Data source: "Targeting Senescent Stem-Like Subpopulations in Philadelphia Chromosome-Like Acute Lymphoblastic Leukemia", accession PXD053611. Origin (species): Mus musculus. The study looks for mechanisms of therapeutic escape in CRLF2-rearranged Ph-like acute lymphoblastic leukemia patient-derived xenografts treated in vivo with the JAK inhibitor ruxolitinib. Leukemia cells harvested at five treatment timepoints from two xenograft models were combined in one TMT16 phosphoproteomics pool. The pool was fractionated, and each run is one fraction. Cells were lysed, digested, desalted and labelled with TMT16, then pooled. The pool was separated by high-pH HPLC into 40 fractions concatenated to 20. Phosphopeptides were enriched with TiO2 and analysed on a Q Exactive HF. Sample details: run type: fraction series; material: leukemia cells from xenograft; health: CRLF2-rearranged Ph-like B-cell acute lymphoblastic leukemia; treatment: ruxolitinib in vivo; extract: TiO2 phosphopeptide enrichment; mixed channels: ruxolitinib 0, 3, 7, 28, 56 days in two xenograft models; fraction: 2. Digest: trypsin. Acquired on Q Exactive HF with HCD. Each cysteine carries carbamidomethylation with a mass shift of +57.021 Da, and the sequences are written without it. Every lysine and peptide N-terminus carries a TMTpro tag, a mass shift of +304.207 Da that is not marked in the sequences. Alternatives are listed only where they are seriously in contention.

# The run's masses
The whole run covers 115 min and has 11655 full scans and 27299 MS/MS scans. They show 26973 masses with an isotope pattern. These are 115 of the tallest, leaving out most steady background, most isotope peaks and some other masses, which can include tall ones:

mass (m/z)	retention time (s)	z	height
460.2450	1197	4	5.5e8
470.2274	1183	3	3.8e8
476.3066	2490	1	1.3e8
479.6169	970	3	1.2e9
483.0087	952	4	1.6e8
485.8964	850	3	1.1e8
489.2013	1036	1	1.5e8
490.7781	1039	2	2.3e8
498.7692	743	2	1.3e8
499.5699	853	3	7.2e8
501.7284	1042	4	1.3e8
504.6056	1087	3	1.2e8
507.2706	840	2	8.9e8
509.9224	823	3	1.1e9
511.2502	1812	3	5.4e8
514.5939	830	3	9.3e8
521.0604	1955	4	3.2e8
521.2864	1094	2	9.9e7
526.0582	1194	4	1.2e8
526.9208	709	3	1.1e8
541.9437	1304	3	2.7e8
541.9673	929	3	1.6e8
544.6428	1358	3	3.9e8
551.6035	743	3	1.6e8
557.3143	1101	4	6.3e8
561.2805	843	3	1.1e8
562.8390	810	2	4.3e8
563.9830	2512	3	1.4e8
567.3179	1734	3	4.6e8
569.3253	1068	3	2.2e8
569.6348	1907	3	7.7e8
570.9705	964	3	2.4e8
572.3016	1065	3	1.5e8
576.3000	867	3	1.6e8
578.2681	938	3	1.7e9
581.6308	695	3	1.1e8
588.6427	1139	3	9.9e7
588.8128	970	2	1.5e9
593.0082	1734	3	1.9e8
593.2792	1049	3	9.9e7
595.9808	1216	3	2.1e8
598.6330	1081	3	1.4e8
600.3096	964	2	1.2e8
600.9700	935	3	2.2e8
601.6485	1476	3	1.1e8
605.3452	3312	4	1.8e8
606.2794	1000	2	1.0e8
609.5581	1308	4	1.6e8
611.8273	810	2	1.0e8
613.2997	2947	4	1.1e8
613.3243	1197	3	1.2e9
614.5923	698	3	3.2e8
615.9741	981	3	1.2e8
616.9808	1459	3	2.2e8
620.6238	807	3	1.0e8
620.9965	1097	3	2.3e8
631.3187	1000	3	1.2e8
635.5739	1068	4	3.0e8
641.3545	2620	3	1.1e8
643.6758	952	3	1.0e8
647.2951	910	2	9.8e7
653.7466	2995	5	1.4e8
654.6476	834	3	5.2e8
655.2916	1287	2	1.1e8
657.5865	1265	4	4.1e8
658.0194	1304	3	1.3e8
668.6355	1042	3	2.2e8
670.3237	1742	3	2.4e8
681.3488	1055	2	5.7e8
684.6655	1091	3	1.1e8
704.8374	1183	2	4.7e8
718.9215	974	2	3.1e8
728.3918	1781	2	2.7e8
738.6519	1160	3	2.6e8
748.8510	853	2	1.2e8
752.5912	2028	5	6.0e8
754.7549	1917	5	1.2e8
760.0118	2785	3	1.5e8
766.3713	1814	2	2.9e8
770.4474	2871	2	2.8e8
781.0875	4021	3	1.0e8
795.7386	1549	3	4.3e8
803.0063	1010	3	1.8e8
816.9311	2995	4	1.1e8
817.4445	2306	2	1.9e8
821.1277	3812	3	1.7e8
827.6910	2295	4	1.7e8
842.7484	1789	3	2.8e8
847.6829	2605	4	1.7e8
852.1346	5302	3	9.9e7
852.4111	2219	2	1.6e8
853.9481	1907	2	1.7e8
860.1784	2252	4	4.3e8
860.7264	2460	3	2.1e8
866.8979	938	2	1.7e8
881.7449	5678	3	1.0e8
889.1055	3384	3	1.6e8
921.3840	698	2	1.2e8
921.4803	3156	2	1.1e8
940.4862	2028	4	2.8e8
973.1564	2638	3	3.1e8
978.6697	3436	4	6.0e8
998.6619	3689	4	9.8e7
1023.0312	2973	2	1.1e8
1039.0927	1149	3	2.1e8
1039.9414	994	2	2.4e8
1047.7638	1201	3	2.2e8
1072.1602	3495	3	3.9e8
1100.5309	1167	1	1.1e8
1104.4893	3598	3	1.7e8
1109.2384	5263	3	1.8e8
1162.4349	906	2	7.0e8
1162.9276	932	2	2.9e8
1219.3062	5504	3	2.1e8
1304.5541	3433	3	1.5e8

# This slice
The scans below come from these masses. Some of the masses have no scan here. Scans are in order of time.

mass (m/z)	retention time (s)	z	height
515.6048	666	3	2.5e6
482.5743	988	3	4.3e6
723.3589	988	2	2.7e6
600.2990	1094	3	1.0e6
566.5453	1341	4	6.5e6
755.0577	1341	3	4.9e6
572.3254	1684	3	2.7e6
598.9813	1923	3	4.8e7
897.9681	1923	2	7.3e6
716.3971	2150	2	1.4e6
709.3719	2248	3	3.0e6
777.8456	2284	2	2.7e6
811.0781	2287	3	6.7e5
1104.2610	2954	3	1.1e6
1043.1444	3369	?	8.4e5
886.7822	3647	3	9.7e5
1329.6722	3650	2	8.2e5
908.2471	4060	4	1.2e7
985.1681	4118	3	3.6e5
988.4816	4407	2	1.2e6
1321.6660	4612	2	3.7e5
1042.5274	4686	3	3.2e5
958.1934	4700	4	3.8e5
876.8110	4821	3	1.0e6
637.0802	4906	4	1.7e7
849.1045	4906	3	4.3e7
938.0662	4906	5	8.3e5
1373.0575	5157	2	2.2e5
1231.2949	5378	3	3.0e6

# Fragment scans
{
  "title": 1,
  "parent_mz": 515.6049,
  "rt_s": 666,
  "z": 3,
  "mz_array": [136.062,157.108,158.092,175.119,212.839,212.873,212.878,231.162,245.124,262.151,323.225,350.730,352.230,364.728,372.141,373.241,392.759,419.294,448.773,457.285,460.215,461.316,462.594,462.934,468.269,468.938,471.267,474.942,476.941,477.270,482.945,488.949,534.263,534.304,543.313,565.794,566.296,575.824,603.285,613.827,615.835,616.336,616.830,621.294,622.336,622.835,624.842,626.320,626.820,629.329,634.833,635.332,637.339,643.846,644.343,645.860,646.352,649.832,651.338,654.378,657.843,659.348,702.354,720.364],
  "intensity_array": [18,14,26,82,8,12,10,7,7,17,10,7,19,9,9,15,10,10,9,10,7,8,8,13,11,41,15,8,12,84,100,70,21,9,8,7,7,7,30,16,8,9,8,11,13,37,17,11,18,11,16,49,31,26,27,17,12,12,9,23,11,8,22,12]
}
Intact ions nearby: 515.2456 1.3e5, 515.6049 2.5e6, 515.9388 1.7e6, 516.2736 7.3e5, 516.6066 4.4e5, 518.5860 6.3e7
Assignments:
* 157.108 = y1-H2O+
* 158.092 = y1-NH3+
* 175.119 = y1+
* 231.162 = b1++
* 245.124 = y2-NH3+
* 262.151 = y2+
* 364.728 = b3-NH3++
* 373.241 = b3++
* 457.285 = b5-H3PO4++
* 460.215 = y4-NH3+
* 461.316 = b1+
* 482.945 = precursor-H3PO4+++
* 534.263 = y5+
* 603.285 = y6-H3PO4+
* 702.354 = y7-H3PO4+
Best candidate: RQRVS(ph)GNTSR, probability 98%

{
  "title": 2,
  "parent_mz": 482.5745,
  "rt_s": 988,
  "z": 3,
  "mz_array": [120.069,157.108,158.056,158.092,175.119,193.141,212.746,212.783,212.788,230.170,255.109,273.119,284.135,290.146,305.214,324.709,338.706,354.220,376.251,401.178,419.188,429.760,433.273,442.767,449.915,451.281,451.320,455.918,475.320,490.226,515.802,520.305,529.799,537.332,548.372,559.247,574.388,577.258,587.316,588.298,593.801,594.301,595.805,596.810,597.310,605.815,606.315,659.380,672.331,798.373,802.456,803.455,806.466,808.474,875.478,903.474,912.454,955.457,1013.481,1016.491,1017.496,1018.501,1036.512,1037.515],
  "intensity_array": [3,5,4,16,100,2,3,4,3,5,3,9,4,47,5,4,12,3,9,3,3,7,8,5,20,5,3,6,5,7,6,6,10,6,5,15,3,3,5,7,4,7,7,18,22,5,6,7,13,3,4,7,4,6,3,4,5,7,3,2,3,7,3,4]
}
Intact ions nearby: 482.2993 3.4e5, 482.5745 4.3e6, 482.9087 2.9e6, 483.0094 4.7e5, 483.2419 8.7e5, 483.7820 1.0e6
Assignments:
* 157.108 = y1-H2O+
* 158.092 = y1-NH3+
* 175.119 = y1+
* 273.119 = y2-NH3+
* 290.146 = y2+
* 305.214 = tag ion
* 338.706 = b4++
* 376.251 = b1+
* 401.178 = y3-H2O+
* 419.188 = y3+
* 429.760 = b6-H3PO4++
* 433.273 = b2+
* 449.915 = precursor-H3PO4+++
* 490.226 = y4+
* 520.305 = b3+
* 529.799 = b8-H3PO4++
* 559.247 = y5-H3PO4+
* 587.316 = b9-H3PO4++
* 659.380 = b4-NH3+
* 672.331 = y6-H3PO4+
Best candidate: AGSRLS(ph)AEDR, probability 99%

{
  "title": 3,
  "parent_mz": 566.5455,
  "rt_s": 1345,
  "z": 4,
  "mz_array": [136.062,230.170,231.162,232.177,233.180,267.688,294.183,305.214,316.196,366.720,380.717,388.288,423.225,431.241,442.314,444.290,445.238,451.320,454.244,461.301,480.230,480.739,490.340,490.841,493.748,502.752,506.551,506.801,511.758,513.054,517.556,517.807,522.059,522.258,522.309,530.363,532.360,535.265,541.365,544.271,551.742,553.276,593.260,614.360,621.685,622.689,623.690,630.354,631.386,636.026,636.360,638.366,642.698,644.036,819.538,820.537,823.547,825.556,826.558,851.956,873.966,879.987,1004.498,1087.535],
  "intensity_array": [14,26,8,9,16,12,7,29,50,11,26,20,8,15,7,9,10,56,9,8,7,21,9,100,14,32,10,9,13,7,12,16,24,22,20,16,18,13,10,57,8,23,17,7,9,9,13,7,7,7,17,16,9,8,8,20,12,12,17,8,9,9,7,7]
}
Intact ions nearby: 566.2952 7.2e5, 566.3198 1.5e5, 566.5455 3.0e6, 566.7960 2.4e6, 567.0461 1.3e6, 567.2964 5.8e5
Assignments:
* 231.162 = b1++
* 305.214 = tag ion
* 316.196 = b3-H3PO4++
* 380.717 = b4-H3PO4++
* 442.314 = y2++
* 445.238 = b5-H3PO4++
* 451.320 = y1+
* 490.841 = y3++
* 502.752 = b6-H3PO4++
* 532.360 = y4-H3PO4++
* 551.742 = b6++
* 593.260 = b7-H3PO4++
* 630.354 = y5-NH3++
* 631.386 = b3-H3PO4+
* 1004.498 = b6-H3PO4+
Best candidate: RTS(ph)EEDT(ph)PKK, probability 95%; alternatively RT(ph)SEEDT(ph)PKK, probability 5%
Same sequence; the site is what is uncertain.

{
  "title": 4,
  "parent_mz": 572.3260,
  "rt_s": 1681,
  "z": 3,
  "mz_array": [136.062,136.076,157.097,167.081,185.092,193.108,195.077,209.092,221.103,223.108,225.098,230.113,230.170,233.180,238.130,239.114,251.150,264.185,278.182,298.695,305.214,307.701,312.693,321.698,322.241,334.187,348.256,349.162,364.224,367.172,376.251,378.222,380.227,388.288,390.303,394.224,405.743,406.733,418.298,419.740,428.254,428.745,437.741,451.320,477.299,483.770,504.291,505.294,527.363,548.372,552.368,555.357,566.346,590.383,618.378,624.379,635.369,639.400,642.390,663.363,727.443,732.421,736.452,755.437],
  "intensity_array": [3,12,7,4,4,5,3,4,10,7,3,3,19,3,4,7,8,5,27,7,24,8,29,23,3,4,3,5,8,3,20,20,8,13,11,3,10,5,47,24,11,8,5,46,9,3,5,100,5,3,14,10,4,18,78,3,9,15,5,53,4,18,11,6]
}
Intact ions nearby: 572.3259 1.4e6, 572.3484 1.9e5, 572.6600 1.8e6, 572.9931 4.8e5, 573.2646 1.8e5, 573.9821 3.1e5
Assignments:
* 136.076 = imm. Y
* 278.182 = b2++
* 305.214 = tag ion
* 312.693 = b3-H2O++
* 321.698 = b3++
* 390.303 = a1+
* 394.224 = b4-H2O++
* 418.298 = b1+
* 437.741 = b5-H2O++
* 451.320 = y1+
* 527.363 = a2+
* 552.368 = y2+
* 555.357 = b2+
* 624.379 = b3-H2O+
* 639.400 = y3+
* 642.390 = b3+
* 736.452 = y4+
Best candidate: LHSYSSPSTK, probability 99%

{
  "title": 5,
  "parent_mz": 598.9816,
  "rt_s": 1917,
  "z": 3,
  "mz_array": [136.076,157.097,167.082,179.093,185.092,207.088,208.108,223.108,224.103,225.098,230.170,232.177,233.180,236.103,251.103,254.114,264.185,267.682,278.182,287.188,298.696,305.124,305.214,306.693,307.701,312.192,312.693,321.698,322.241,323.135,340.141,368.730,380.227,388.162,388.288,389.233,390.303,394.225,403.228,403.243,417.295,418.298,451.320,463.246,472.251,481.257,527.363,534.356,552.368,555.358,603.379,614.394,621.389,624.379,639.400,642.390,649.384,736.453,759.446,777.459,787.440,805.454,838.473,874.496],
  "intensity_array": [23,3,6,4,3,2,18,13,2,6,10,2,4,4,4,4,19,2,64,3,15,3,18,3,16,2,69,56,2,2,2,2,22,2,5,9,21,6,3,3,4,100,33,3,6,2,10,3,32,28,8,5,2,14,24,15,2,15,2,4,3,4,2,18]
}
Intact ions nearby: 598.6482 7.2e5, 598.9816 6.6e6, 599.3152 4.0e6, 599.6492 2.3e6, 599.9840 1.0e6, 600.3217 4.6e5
Against scan 4, this peptide measures about 79.97 Da heavier. Recurring here: that scan's b2+, b2++, b3+, b3++, y1+, y2+, y3+ and y4+.
Assignments:
* 136.076 = imm. Y
* 157.097 = int. PS-CO
* 167.082 = int. PS-H2O
* 185.092 = int. PS
* 207.088 = int. HS-H2O
* 223.108 = int. SY-CO
* 225.098 = int. HS
* 251.103 = int. SY
* 267.682 = y2-H2O++
* 278.182 = b2++
* 305.214 = tag ion
* 312.693 = b3-H2O++
* 321.698 = b3++
* 368.730 = y4++
* 388.162 = int. HSY
* 390.303 = a1+
* 394.225 = b4-H2O++
* 403.228 = b4++
* 403.243 = y5-H3PO4++
* 418.298 = b1+
* 451.320 = y1+
* 481.257 = b6-H3PO4++
* 527.363 = a2+
* 534.356 = y2-H2O+
* 552.368 = y2+
* 555.358 = b2+
* 614.394 = a3+
* 621.389 = y3-H2O+
* 624.379 = b3-H2O+
* 639.400 = y3+
* 642.390 = b3+
* 736.453 = y4+
* 777.459 = a4+
* 787.440 = b4-H2O+
* 805.454 = b4+
Best candidate: LHSYSS(ph)PSTK, probability 75%; alternatively LHSYS(ph)SPSTK, probability 20%
Same sequence; the site is what is uncertain.

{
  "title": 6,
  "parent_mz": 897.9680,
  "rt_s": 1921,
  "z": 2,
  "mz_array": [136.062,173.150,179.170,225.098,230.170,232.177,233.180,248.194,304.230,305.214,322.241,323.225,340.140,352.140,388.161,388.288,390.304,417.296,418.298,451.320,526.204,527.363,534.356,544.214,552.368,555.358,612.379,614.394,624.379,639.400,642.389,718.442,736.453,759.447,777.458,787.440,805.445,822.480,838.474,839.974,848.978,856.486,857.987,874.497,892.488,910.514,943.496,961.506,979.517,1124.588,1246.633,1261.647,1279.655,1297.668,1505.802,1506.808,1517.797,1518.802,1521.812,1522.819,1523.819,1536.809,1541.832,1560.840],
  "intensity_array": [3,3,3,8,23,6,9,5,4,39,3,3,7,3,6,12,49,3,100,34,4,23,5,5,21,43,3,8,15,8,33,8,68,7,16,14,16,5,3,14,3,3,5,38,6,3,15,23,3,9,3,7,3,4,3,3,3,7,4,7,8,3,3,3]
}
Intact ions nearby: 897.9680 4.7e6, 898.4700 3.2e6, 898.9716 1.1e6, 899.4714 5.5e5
Relative to scan 4, this peptide measures about 79.97 Da heavier. Shared peaks include scan 4's b1+, b2+, b3+, y1+, y2+, y3+ and y4+.
Assignments:
* 225.098 = int. HS
* 305.214 = tag ion
* 388.161 = int. HSY
* 390.304 = a1+
* 418.298 = b1+
* 451.320 = y1+
* 527.363 = a2+
* 534.356 = y2-H2O+
* 552.368 = y2+
* 555.358 = b2+
* 614.394 = a3+
* 624.379 = b3-H2O+
* 639.400 = y3+
* 642.389 = b3+
* 718.442 = y4-H2O+
* 736.453 = y4+
* 777.458 = a4+
* 787.440 = b4-H2O+
* 805.445 = b4+
* 848.978 = precursor-H3PO4++
* 892.488 = b5+
* 961.506 = b6-H3PO4+
* 1246.633 = b9-H3PO4+
* 1279.655 = y9-H3PO4+
Best candidate: LHSYSS(ph)PSTK, probability 98%

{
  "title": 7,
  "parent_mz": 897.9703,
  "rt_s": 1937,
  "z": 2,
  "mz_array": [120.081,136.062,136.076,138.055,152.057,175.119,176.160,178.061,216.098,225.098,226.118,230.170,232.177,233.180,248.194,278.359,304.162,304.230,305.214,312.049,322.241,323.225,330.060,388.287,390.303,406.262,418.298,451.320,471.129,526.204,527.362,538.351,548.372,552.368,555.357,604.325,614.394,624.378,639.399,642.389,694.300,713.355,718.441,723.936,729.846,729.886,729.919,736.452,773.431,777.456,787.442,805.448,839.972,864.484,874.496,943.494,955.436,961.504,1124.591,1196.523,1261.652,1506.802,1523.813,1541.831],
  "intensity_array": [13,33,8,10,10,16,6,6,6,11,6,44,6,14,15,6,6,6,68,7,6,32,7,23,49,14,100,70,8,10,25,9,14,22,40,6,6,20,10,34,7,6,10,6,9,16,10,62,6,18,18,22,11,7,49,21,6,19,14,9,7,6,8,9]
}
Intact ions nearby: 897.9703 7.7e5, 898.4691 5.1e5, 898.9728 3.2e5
Same precursor as scan 6 and at about the same time. The peaks in common include that scan's b1+, b2+, b3+, b4+, y1+, y2+, y3+ and y4+.
Assignments:
* 136.076 = imm. Y
* 225.098 = int. HS
* 305.214 = tag ion
* 390.303 = a1+
* 418.298 = b1+
* 451.320 = y1+
* 527.362 = a2+
* 552.368 = y2+
* 555.357 = b2+
* 614.394 = a3+
* 624.378 = b3-H2O+
* 639.399 = y3+
* 642.389 = b3+
* 718.441 = y4-H2O+
* 736.452 = y4+
* 777.456 = a4+
* 787.442 = b4-H2O+
* 805.448 = b4+
* 961.504 = b6-H3PO4+
Best candidate: LHSYSS(ph)PSTK, probability 90%; alternatively LHSYS(ph)SPSTK, probability 5%
Same sequence; the site is what is uncertain.

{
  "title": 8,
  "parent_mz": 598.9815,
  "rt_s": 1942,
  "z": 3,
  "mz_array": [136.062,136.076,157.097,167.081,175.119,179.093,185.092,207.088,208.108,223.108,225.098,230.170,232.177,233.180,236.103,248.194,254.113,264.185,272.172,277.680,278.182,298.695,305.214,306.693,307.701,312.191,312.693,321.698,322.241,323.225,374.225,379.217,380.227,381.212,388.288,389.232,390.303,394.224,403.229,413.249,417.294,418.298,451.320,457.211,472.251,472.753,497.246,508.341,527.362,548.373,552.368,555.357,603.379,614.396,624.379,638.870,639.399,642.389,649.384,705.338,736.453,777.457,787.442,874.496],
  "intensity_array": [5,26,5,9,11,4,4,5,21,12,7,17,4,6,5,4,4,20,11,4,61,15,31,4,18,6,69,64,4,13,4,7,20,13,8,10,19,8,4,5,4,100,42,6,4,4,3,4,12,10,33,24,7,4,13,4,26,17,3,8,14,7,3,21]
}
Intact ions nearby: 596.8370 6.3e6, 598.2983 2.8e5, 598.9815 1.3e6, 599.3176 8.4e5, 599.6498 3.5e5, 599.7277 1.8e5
The same neutral mass as scan 6, at another charge and at about the same time. Recurring here: scan 6's b1+, b2+, b3+, y1+, y2+, y3+ and y4+.
Assignments:
* 136.076 = imm. Y
* 157.097 = int. PS-CO
* 167.081 = int. PS-H2O
* 185.092 = int. PS
* 207.088 = int. HS-H2O
* 225.098 = int. HS
* 278.182 = b2++
* 305.214 = tag ion
* 312.693 = b3-H2O++
* 321.698 = b3++
* 390.303 = a1+
* 394.224 = b4-H2O++
* 403.229 = b4++
* 418.298 = b1+
* 451.320 = y1+
* 527.362 = a2+
* 552.368 = y2+
* 555.357 = b2+
* 614.396 = a3+
* 624.379 = b3-H2O+
* 639.399 = y3+
* 642.389 = b3+
* 736.453 = y4+
* 787.442 = b4-H2O+
Best candidate: LHSYSS(ph)PSTK, probability 60%; alternatively LHSYS(ph)SPSTK, probability 35%
Same sequence; the site is what is uncertain.

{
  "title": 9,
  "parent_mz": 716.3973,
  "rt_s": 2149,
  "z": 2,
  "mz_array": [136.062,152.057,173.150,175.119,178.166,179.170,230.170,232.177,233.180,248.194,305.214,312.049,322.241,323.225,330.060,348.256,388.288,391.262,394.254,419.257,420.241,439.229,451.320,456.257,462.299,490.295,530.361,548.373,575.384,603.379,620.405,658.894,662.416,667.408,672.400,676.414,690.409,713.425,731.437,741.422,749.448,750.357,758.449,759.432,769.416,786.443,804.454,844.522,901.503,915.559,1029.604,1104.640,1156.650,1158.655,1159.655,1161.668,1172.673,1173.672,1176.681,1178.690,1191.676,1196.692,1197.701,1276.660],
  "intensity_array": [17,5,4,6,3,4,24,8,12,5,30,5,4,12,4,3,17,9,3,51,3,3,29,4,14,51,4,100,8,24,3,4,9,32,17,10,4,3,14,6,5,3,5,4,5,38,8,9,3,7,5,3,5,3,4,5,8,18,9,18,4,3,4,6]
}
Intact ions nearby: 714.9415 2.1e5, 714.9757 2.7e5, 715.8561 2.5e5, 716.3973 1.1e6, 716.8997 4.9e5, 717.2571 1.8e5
Assignments:
* 305.214 = tag ion
* 391.262 = a1+
* 419.257 = b1+
* 451.320 = y1+
* 462.299 = a2+
* 490.295 = b2+
* 530.361 = y2-H2O+
* 548.373 = y2+
* 575.384 = a3+
* 603.379 = b3+
* 662.416 = y3+
* 667.408 = precursor-H3PO4++
* 672.400 = b4-H3PO4+
* 731.437 = y4-H3PO4+
* 786.443 = b5-H3PO4+
* 844.522 = y5-H3PO4+
* 915.559 = y6-H3PO4+
Best candidate: NALS(ph)NPK, probability 85%

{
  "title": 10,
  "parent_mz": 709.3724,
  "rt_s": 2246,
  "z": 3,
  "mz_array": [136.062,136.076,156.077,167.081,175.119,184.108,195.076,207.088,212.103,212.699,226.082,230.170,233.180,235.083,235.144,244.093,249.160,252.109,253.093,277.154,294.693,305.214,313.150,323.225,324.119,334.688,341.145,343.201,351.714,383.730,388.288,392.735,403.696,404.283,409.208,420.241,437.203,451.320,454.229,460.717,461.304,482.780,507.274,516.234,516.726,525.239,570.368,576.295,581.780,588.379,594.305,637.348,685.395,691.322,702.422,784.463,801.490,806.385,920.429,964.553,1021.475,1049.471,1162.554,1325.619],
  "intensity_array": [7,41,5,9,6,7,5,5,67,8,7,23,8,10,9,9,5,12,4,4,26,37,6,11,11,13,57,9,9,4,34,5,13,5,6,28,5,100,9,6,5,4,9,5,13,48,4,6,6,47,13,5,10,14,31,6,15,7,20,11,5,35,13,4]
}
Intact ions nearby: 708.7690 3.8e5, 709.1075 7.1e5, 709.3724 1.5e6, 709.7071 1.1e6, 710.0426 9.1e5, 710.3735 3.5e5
Assignments:
* 136.076 = imm. Y
* 184.108 = int. PN-CO
* 212.103 = int. PN
* 226.082 = int. NE-H2O
* 244.093 = int. NE
* 249.160 = int. LY-CO
* 252.109 = int. NH
* 277.154 = int. LY
* 294.693 = y2++
* 305.214 = tag ion
* 341.145 = int. PNE
* 343.201 = y3-NH3++
* 351.714 = y3++
* 392.735 = y4-NH3++
* 420.241 = b1+
* 451.320 = y1+
* 454.229 = int. PNEL
* 482.780 = y5++
* 507.274 = b2+
* 570.368 = y2-H2O+
* 576.295 = b3-H2O+
* 588.379 = y2+
* 594.305 = b3+
* 685.395 = y3-NH3+
* 691.322 = b4-H2O+
* 702.422 = y3+
* 784.463 = y4-NH3+
* 801.490 = y4+
* 806.385 = b5+
* 920.429 = b6+
* 964.553 = y5+
* 1021.475 = a7+
* 1049.471 = b7+
* 1162.554 = b8+
* 1325.619 = b9+
Best candidate: DSSDPNELYVNHK, probability 99%

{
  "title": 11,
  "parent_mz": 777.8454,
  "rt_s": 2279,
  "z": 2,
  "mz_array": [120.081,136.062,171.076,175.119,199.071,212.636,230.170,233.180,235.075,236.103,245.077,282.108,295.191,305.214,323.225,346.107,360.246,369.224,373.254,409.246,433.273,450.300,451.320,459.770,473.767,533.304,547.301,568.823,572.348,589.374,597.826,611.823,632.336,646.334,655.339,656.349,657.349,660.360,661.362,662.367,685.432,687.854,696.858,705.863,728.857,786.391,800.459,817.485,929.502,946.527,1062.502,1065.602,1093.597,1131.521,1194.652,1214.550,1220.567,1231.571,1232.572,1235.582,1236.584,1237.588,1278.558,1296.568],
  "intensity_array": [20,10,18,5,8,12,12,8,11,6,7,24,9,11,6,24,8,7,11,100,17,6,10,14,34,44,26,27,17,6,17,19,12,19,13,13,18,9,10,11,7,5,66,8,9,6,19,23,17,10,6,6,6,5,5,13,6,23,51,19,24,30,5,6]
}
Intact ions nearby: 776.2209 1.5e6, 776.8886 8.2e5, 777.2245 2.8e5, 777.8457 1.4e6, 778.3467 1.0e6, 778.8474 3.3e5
Assignments:
* 120.081 = imm. F
* 235.075 = y2-H3PO4+
* 305.214 = tag ion
* 409.246 = b4++
* 433.273 = b1+
* 473.767 = b5++
* 547.301 = b6++
* 572.348 = b2-NH3+
* 589.374 = b2+
* 611.823 = b7++
* 646.334 = b8-H3PO4++
* 685.432 = b3-NH3+
* 728.857 = precursor-H3PO4++
* 800.459 = b4-NH3+
* 817.485 = b4+
* 929.502 = b5-NH3+
* 946.527 = b5+
* 1065.602 = a6+
* 1093.597 = b6+
Best candidate: QRIDEFES(ph)M(ox), probability 99%

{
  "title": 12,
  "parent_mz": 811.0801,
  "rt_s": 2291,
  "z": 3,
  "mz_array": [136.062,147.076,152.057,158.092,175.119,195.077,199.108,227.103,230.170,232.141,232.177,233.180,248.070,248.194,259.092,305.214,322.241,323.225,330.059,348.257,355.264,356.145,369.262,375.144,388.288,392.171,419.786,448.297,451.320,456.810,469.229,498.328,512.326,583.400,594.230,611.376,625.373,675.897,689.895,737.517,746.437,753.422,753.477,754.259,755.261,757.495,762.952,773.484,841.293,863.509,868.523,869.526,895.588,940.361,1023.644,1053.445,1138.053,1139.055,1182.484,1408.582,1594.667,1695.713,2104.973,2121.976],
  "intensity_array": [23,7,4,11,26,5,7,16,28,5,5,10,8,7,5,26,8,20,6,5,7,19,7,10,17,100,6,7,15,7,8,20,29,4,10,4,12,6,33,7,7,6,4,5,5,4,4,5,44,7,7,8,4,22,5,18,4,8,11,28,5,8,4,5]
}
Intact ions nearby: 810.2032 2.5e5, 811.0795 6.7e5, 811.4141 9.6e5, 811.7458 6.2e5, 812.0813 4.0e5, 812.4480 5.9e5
Assignments:
* 158.092 = y1-NH3+
* 175.119 = y1+
* 199.108 = int. PE-CO
* 227.103 = int. PE
* 232.141 = y2+
* 248.070 = int. SC
* 259.092 = int. EE
* 305.214 = tag ion
* 356.145 = int. PEE
* 369.262 = b1++
* 375.144 = y3-NH3+
* 392.171 = y3+
* 419.786 = b2++
* 448.297 = b3++
* 469.229 = int. PEEL
* 512.326 = b4++
* 594.230 = y5+
* 625.373 = b6++
* 689.895 = b7++
* 737.517 = b1+
* 746.437 = b8++
* 754.259 = y6+
* 841.293 = y7+
* 895.588 = b3+
* 940.361 = y8+
* 1023.644 = b4+
* 1053.445 = y9+
* 1182.484 = y10+
* 1408.582 = y12+
Best candidate: KTGQPEELVSCSDCGR, probability 99%

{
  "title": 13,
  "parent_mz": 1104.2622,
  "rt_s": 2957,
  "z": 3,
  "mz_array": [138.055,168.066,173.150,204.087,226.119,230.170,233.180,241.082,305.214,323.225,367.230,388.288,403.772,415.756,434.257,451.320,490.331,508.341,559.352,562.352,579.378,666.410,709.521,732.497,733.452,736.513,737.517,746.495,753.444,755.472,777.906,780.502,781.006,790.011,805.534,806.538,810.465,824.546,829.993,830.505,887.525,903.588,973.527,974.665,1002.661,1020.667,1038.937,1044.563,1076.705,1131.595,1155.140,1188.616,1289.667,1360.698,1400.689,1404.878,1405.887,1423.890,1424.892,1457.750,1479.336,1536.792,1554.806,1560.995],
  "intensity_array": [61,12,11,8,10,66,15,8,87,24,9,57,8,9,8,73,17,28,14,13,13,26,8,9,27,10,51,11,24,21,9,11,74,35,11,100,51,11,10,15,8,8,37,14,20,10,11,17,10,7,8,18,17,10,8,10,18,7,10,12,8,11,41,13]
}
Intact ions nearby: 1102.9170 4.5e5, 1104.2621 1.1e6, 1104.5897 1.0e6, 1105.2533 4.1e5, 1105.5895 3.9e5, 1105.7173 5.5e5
Assignments:
* 305.214 = tag ion
* 403.772 = b2-H3PO4++
* 451.320 = y1+
* 490.331 = int. GK
* 562.352 = y2-NH3+
* 579.378 = y2+
* 666.410 = y3+
* 709.521 = a1+
* 737.517 = b1+
* 746.495 = b6-H3PO4++
* 753.444 = y4+
* 777.906 = y13++
* 806.538 = b2-H3PO4+
* 810.465 = y5+
* 829.993 = b7-H3PO4++
* 903.588 = b3-H3PO4+
* 973.527 = y6+
* 1002.661 = b4-H3PO4+
* 1044.563 = y7+
* 1131.595 = y8+
* 1155.140 = y18-H3PO4++
* 1188.616 = y9+
* 1289.667 = y10+
* 1360.698 = y11+
* 1457.750 = y12+
* 1536.792 = y13-H2O+
* 1554.806 = y13+
Best candidate: KS(ph)PVGKS(ph)PPATGSAYGSSQK, probability 99%

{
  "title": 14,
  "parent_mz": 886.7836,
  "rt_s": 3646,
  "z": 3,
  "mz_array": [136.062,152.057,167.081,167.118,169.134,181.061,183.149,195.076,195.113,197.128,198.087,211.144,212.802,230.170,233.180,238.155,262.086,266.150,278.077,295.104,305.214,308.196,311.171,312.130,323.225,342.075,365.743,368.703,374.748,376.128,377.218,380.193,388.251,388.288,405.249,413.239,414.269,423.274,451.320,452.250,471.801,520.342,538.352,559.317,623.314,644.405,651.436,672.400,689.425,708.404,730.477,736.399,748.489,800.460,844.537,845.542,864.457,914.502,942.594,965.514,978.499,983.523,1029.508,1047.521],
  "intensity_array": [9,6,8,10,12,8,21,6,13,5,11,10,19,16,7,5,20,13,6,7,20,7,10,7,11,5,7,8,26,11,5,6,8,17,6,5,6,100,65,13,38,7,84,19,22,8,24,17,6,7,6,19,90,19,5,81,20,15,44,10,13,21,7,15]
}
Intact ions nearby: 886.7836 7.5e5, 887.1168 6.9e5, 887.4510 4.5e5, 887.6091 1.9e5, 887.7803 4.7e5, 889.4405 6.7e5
Assignments:
* 167.118 = int. PP-CO
* 169.134 = int. PV-CO
* 183.149 = int. PL-CO
* 195.113 = int. PP
* 197.128 = int. PV
* 211.144 = int. PL
* 262.086 = int. NM(ox)
* 305.214 = tag ion
* 308.196 = int. PPL
* 311.171 = int. PVN
* 365.743 = y4-H2O++
* 374.748 = y4++
* 376.128 = int. NM(ox)N
* 405.249 = int. PPPL
* 414.269 = y5-H2O++
* 423.274 = y5++
* 451.320 = y1+
* 452.250 = b1+
* 471.801 = y6++
* 520.342 = y2-H2O+
* 538.352 = y2+
* 559.317 = b3-CH4SO+
* 623.314 = b3+
* 651.436 = y3+
* 672.400 = b4-CH4SO+
* 708.404 = a4+
* 730.477 = y4-H2O+
* 736.399 = b4+
* 748.489 = y4+
* 800.460 = b5-CH4SO+
* 845.542 = y5+
* 864.457 = b5+
* 914.502 = b6-CH4SO+
* 942.594 = y6+
* 978.499 = b6+
* 1047.521 = b7-H3PO4+
Best candidate: M(ox)GNLQNS(ph)PVNM(ox)NPPPLSK, probability 99%

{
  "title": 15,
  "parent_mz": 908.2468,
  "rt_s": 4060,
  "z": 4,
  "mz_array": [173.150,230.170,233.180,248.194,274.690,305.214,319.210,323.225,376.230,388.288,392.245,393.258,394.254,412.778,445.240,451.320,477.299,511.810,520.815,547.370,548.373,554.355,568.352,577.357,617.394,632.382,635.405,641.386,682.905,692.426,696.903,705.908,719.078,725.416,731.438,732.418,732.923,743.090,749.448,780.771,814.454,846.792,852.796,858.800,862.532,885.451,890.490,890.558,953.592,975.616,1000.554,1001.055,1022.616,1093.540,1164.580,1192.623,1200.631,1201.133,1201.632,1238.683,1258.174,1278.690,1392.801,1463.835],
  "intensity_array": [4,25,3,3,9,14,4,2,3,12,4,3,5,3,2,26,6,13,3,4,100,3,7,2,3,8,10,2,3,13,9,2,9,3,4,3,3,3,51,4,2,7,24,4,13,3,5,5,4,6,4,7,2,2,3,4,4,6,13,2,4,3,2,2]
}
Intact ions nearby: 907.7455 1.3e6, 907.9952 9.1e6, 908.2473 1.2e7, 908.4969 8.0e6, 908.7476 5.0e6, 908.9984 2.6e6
Assignments:
* 274.690 = y2++
* 305.214 = tag ion
* 392.245 = b1+
* 412.778 = b2++
* 451.320 = y1+
* 477.299 = b3++
* 511.810 = b4-H3PO4++
* 548.373 = y2+
* 568.352 = b5-H3PO4++
* 617.394 = y3-H2O+
* 632.382 = b6-H3PO4++
* 635.405 = y3+
* 692.426 = y4+
* 696.903 = b7-H3PO4++
* 731.438 = y5-H2O+
* 732.418 = y5-NH3+
* 749.448 = y5+
* 862.532 = y6+
* 885.451 = b16+++
* 953.592 = b3+
* 975.616 = y7+
* 1022.616 = b4-H3PO4+
* 1278.690 = b16-H3PO4++
* 1392.801 = b7-H3PO4+
* 1463.835 = b8-H3PO4+
Best candidate: SKES(ph)LQEAGKSDANTDLIGGSPK at M+1, probability 95%

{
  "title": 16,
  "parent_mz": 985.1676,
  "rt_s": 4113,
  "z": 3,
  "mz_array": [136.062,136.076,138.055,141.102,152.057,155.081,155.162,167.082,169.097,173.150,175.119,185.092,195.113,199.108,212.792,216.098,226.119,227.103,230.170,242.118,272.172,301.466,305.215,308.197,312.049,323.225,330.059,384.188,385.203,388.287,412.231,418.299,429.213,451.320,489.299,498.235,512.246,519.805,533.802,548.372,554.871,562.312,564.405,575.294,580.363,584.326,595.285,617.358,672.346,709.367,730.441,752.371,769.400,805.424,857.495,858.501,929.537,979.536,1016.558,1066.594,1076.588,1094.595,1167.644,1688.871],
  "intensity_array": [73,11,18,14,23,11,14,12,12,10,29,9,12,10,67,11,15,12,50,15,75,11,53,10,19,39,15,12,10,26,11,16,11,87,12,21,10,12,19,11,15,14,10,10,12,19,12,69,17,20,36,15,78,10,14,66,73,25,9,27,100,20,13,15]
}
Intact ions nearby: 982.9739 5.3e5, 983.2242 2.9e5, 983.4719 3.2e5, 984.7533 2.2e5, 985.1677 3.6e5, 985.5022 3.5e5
Assignments:
* 136.076 = imm. Y
* 141.102 = int. PA-CO
* 169.097 = int. PA
* 175.119 = y1+
* 195.113 = int. PP
* 199.108 = int. TP
* 216.098 = int. SQ
* 272.172 = y2+
* 305.215 = tag ion
* 308.197 = int. PPL
* 384.188 = int. PASQ
* 385.203 = y7-H3PO4++
* 412.231 = y4-H3PO4+
* 429.213 = int. PPYA
* 489.299 = b2+
* 512.246 = int. PASQQ
* 533.802 = b7++
* 575.294 = y5-H3PO4+
* 584.326 = b8++
* 617.358 = b3+
* 672.346 = y6-H3PO4+
* 730.441 = b4+
* 769.400 = y7-H3PO4+
* 858.501 = b5+
* 929.537 = b6+
* 979.536 = y9-H3PO4+
* 1066.594 = b7+
* 1076.588 = y10-H3PO4+
* 1167.644 = b8+
* 1688.871 = y16-H3PO4+
Best candidate: PSQLQAHTPASQQTPPLPPYAS(ph)PR, probability 99%

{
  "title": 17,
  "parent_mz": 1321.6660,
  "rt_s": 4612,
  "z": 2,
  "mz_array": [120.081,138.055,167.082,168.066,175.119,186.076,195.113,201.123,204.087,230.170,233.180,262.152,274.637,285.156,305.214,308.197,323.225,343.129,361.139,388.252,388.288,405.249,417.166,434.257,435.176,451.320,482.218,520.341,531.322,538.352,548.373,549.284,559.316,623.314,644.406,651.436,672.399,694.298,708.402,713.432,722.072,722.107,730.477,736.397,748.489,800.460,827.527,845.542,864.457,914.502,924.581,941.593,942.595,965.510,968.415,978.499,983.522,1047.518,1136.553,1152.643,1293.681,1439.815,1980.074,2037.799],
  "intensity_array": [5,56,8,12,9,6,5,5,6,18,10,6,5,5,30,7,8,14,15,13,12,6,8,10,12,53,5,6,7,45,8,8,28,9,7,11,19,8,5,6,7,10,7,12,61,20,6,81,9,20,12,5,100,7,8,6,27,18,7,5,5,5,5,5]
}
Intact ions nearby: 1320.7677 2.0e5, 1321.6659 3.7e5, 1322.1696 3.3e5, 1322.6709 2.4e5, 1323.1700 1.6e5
Against scan 14, this peptide measures about 16.01 Da lighter. Shared peaks include scan 14's b5+, b6+, y1+, y2+, y3+, y4+, y5+ and y6+.
Assignments:
* 195.113 = int. PP
* 201.123 = int. LS
* 285.156 = int. GNL
* 305.214 = tag ion
* 308.197 = int. PPL
* 405.249 = int. PPPL
* 451.320 = y1+
* 520.341 = y2-H2O+
* 538.352 = y2+
* 559.316 = b3-CH4SO+
* 623.314 = b3+
* 651.436 = y3+
* 672.399 = b4-CH4SO+
* 708.402 = a4+
* 730.477 = y4-H2O+
* 736.397 = b4+
* 748.489 = y4+
* 800.460 = b5-CH4SO+
* 827.527 = y5-H2O+
* 845.542 = y5+
* 864.457 = b5+
* 914.502 = b6-CH4SO+
* 924.581 = y6-H2O+
* 942.595 = y6+
* 978.499 = b6+
* 1047.518 = b7-H3PO4+
Best candidate: M(ox)GNLQNS(ph)PVNMNPPPLSK, probability 99%

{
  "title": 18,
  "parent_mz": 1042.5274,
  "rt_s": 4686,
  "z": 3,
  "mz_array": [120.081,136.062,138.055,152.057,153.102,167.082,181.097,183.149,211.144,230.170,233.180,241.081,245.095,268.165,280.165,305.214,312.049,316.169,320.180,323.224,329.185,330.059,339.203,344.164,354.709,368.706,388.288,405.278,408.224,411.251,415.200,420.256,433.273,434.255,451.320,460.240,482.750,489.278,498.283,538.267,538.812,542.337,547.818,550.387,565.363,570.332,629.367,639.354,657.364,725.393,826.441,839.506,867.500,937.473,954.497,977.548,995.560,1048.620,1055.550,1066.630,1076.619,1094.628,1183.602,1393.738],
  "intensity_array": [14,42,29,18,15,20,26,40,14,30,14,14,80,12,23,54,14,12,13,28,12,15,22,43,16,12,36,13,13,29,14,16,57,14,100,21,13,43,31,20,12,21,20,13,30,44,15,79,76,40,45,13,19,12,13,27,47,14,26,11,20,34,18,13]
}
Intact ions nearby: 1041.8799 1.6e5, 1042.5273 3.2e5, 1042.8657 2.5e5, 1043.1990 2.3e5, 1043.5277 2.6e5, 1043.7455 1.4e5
Assignments:
* 183.149 = int. PI-CO
* 211.144 = int. PI
* 245.095 = int. PM(ox)
* 268.165 = int. PLG
* 305.214 = tag ion
* 320.180 = b3-H2O++
* 329.185 = b3++
* 339.203 = int. PIQ
* 344.164 = int. VPM(ox)
* 368.706 = b4-H2O++
* 405.278 = a1+
* 415.200 = int. PM(ox)VA
* 433.273 = b1+
* 434.255 = b5++
* 451.320 = y1+
* 489.278 = b6-H2O++
* 498.283 = b6++
* 538.812 = b7-H2O++
* 542.337 = a2+
* 547.818 = b7++
* 565.363 = y2+
* 570.332 = b2+
* 629.367 = a3+
* 639.354 = b3-H2O+
* 657.364 = b3+
* 725.393 = y3+
* 826.441 = y4+
* 839.506 = a5+
* 867.500 = b5+
* 937.473 = y5-NH3+
* 954.497 = y5+
* 977.548 = b6-H2O+
* 995.560 = b6+
* 1055.550 = y6+
* 1066.630 = a7+
* 1076.619 = b7-H2O+
* 1094.628 = b7+
* 1183.602 = y8+
* 1393.738 = y10+
Best candidate: QHSPIQVPM(ox)VAGS(ph)PLGATQTCNK, probability 99%

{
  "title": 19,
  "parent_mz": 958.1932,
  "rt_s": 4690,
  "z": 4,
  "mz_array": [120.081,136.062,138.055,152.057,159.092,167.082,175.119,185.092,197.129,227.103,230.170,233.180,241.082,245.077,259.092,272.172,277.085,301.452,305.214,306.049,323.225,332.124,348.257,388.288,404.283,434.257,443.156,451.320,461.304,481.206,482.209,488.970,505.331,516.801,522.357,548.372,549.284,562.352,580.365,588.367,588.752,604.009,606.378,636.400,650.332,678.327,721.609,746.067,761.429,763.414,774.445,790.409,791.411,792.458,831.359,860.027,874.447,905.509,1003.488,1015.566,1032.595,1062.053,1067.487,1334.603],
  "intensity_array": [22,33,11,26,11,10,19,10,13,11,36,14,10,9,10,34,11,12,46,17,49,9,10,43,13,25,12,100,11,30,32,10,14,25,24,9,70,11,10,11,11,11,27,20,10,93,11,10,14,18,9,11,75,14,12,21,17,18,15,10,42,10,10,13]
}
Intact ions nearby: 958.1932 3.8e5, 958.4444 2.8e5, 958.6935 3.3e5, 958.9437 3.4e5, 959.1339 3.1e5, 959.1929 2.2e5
Assignments:
* 120.081 = imm. F
* 175.119 = y1+
* 272.172 = y2+
* 305.214 = tag ion
* 434.257 = b1+
* 488.970 = y7+++
* 516.801 = y6++
* 549.284 = b2+
* 604.009 = y10+++
* 650.332 = a3+
* 678.327 = b3+
* 761.429 = int. KPCA
* 763.414 = a4+
* 791.411 = b4+
* 874.447 = b5-CH4SO+
* 905.509 = y10++
* 1003.488 = b6-CH4SO+
* 1015.566 = y6-NH3+
* 1032.595 = y6+
* 1062.053 = y13-H3PO4++
* 1067.487 = b6+
Best candidate: EDELM(ox)EFS(ph)DLES(ph)DSEEKPCAKPR, probability 95%

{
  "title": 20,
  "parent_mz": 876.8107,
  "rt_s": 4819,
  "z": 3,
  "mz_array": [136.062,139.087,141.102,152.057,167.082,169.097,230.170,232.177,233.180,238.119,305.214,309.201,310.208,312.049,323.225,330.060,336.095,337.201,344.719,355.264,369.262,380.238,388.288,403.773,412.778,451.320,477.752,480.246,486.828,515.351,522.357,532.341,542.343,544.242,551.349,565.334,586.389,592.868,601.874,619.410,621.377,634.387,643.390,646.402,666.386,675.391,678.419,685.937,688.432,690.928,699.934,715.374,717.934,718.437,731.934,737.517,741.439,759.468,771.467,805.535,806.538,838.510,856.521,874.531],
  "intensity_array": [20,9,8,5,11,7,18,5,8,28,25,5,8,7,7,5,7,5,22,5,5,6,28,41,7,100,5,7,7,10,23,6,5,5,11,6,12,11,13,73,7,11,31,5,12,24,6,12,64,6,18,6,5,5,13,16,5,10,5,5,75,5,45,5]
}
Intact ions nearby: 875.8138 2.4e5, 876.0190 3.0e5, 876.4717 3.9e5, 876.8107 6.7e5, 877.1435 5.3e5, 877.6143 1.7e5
Assignments:
* 141.102 = int. PA-CO
* 169.097 = int. PA
* 305.214 = tag ion
* 310.208 = y3++
* 336.095 = int. PAS(ph)
* 344.719 = y4-H3PO4++
* 369.262 = b1++
* 380.238 = y5-H3PO4++
* 403.773 = b2-H3PO4++
* 451.320 = y1+
* 477.752 = y6++
* 522.357 = y2+
* 544.242 = int. PPTTM(ox)
* 551.349 = b5-H3PO4++
* 601.874 = b6-H3PO4++
* 619.410 = y3+
* 675.391 = b7-H3PO4++
* 688.432 = y4-H3PO4+
* 715.374 = b7-H2O++
* 731.934 = b8-H3PO4++
* 737.517 = b1+
* 759.468 = y5-H3PO4+
* 806.538 = b2-H3PO4+
* 856.521 = y6-H3PO4+
Best candidate: KS(ph)PPTTM(ox)LLPAS(ph)PAK at M+1, probability 80%

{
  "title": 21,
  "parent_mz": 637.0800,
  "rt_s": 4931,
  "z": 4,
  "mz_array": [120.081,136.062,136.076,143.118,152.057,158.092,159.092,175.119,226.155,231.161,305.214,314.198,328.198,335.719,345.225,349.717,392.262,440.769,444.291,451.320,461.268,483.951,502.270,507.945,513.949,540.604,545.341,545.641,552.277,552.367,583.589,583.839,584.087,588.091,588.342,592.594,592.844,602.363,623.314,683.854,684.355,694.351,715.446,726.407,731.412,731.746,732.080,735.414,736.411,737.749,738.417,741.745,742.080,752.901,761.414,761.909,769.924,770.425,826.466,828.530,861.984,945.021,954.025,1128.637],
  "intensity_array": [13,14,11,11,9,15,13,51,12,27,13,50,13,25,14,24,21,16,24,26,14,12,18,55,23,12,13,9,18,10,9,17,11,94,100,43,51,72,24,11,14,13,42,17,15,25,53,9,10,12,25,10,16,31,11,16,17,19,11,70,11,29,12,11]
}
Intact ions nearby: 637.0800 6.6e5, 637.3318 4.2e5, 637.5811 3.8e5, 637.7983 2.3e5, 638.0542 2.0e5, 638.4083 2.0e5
Assignments:
* 158.092 = y1-NH3+
* 175.119 = y1+
* 231.161 = b1++
* 305.214 = tag ion
* 314.198 = b3-H3PO4++
* 328.198 = y3-NH3+
* 345.225 = y3+
* 349.717 = b4-H3PO4++
* 444.291 = y4+
* 545.341 = y5+
* 602.363 = y6+
* 715.446 = y7+
* 726.407 = y14-H2O++
* 735.414 = y14++
* 769.924 = y15-H3PO4++
* 770.425 = y15-H3PO4++ isotope
* 826.466 = y16-H3PO4++
* 828.530 = y8+
* 861.984 = y17-H3PO4++
* 1128.637 = y11+
Best candidate: RPS(ph)ALS(ph)QGRGQDLLGTVGIR, probability 99%

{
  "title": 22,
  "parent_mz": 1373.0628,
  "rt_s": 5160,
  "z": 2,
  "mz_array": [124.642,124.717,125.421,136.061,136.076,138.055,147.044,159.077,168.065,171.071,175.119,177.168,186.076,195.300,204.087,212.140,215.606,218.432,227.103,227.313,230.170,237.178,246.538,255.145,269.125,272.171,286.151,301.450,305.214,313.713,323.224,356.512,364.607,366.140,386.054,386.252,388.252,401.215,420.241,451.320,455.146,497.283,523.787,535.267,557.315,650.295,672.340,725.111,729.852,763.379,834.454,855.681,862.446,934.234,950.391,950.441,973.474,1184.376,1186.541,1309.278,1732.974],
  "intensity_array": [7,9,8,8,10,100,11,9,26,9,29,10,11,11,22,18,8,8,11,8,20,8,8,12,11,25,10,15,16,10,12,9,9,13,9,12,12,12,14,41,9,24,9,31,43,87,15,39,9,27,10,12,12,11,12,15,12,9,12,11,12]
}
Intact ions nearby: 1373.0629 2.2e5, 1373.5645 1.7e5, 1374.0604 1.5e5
Assignments:
* 175.119 = y1+
* 255.145 = y2-NH3+
* 272.171 = y2+
* 305.214 = tag ion
* 420.241 = b1+
* 535.267 = b2+
* 557.315 = y4+
* 650.295 = b3+
* 672.340 = y5+
* 763.379 = b4+
* 834.454 = a5+
* 862.446 = b5+
* 973.474 = b6-H2O+
Best candidate: DDDLVEFS(ph)DLES(ph)EDDERPR, probability 99%

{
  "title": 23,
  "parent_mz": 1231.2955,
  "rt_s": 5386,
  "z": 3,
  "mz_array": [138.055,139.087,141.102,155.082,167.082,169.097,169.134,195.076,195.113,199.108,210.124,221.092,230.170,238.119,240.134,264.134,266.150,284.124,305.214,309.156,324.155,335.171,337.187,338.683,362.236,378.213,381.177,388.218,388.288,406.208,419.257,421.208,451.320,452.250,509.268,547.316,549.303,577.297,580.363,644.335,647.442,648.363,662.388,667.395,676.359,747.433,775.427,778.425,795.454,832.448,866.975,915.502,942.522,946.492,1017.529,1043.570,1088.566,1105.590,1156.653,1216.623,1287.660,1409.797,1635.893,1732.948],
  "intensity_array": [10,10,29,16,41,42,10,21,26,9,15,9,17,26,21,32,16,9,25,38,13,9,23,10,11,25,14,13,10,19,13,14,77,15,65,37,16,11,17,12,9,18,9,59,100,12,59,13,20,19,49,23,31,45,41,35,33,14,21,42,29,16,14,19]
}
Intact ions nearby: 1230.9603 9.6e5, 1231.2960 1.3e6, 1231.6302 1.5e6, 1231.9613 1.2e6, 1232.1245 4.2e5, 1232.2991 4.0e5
Assignments:
* 141.102 = int. AP-CO
* 155.082 = int. GP
* 169.097 = int. AP
* 195.113 = int. PP
* 240.134 = int. APA
* 266.150 = int. PAP
* 284.124 = int. PEG
* 305.214 = tag ion
* 324.155 = int. PPE
* 337.187 = int. APAP
* 362.236 = b1+
* 381.177 = int. PPEG
* 419.257 = b2+
* 421.208 = int. PPPE
* 451.320 = y1+
* 547.316 = b3+
* 577.297 = int. PPEGPV
* 580.363 = y2+
* 648.363 = a4+
* 667.395 = y3+
* 676.359 = b4+
* 747.433 = a5+
* 775.427 = b5+
* 778.425 = y4-NH3+
* 795.454 = y4+
* 832.448 = b6+
* 866.975 = y13++
* 915.502 = y14++
* 942.522 = y5+
* 946.492 = b7+
* 1017.529 = b8+
* 1043.570 = y6+
* 1088.566 = b9+
* 1156.653 = y7+
* 1216.623 = b10+
* 1287.660 = b11+
* 1409.797 = y10+
* 1635.893 = y12+
* 1732.948 = y13+
Best candidate: GGQEVGNAAQAPAPAAS(ph)PPPEGPVLTFQSEK at M+1, probability 99%

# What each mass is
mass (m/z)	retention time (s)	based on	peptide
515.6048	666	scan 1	RQRVS(ph)GNTSR
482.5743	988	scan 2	AGSRLS(ph)AEDR
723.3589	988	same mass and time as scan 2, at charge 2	AGSRLS(ph)AEDR
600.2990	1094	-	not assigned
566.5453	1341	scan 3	RTS(ph)EEDT(ph)PKK (site uncertain)
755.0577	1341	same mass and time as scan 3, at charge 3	RTS(ph)EEDT(ph)PKK (site uncertain)
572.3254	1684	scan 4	LHSYSSPSTK
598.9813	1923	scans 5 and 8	LHSYSS(ph)PSTK (site uncertain)
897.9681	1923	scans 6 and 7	LHSYSS(ph)PSTK
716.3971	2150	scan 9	NALS(ph)NPK
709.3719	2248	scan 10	DSSDPNELYVNHK
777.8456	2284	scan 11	QRIDEFES(ph)M(ox)
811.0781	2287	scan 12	KTGQPEELVSCSDCGR
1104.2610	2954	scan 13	KS(ph)PVGKS(ph)PPATGSAYGSSQK
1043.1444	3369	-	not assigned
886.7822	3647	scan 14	M(ox)GNLQNS(ph)PVNM(ox)NPPPLSK
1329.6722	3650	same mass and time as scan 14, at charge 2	M(ox)GNLQNS(ph)PVNM(ox)NPPPLSK
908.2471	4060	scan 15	SKES(ph)LQEAGKSDANTDLIGGSPK at M+1
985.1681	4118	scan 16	PSQLQAHTPASQQTPPLPPYAS(ph)PR
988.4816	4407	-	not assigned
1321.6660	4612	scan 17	M(ox)GNLQNS(ph)PVNMNPPPLSK
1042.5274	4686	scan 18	QHSPIQVPM(ox)VAGS(ph)PLGATQTCNK
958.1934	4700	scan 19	EDELM(ox)EFS(ph)DLES(ph)DSEEKPCAKPR
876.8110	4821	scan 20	KS(ph)PPTTM(ox)LLPAS(ph)PAK at M+1 (uncertain)
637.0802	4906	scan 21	RPS(ph)ALS(ph)QGRGQDLLGTVGIR
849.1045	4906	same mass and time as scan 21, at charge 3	RPS(ph)ALS(ph)QGRGQDLLGTVGIR
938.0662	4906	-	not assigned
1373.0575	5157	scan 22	DDDLVEFS(ph)DLES(ph)EDDERPR
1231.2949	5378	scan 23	GGQEVGNAAQAPAPAAS(ph)PPPEGPVLTFQSEK at M+1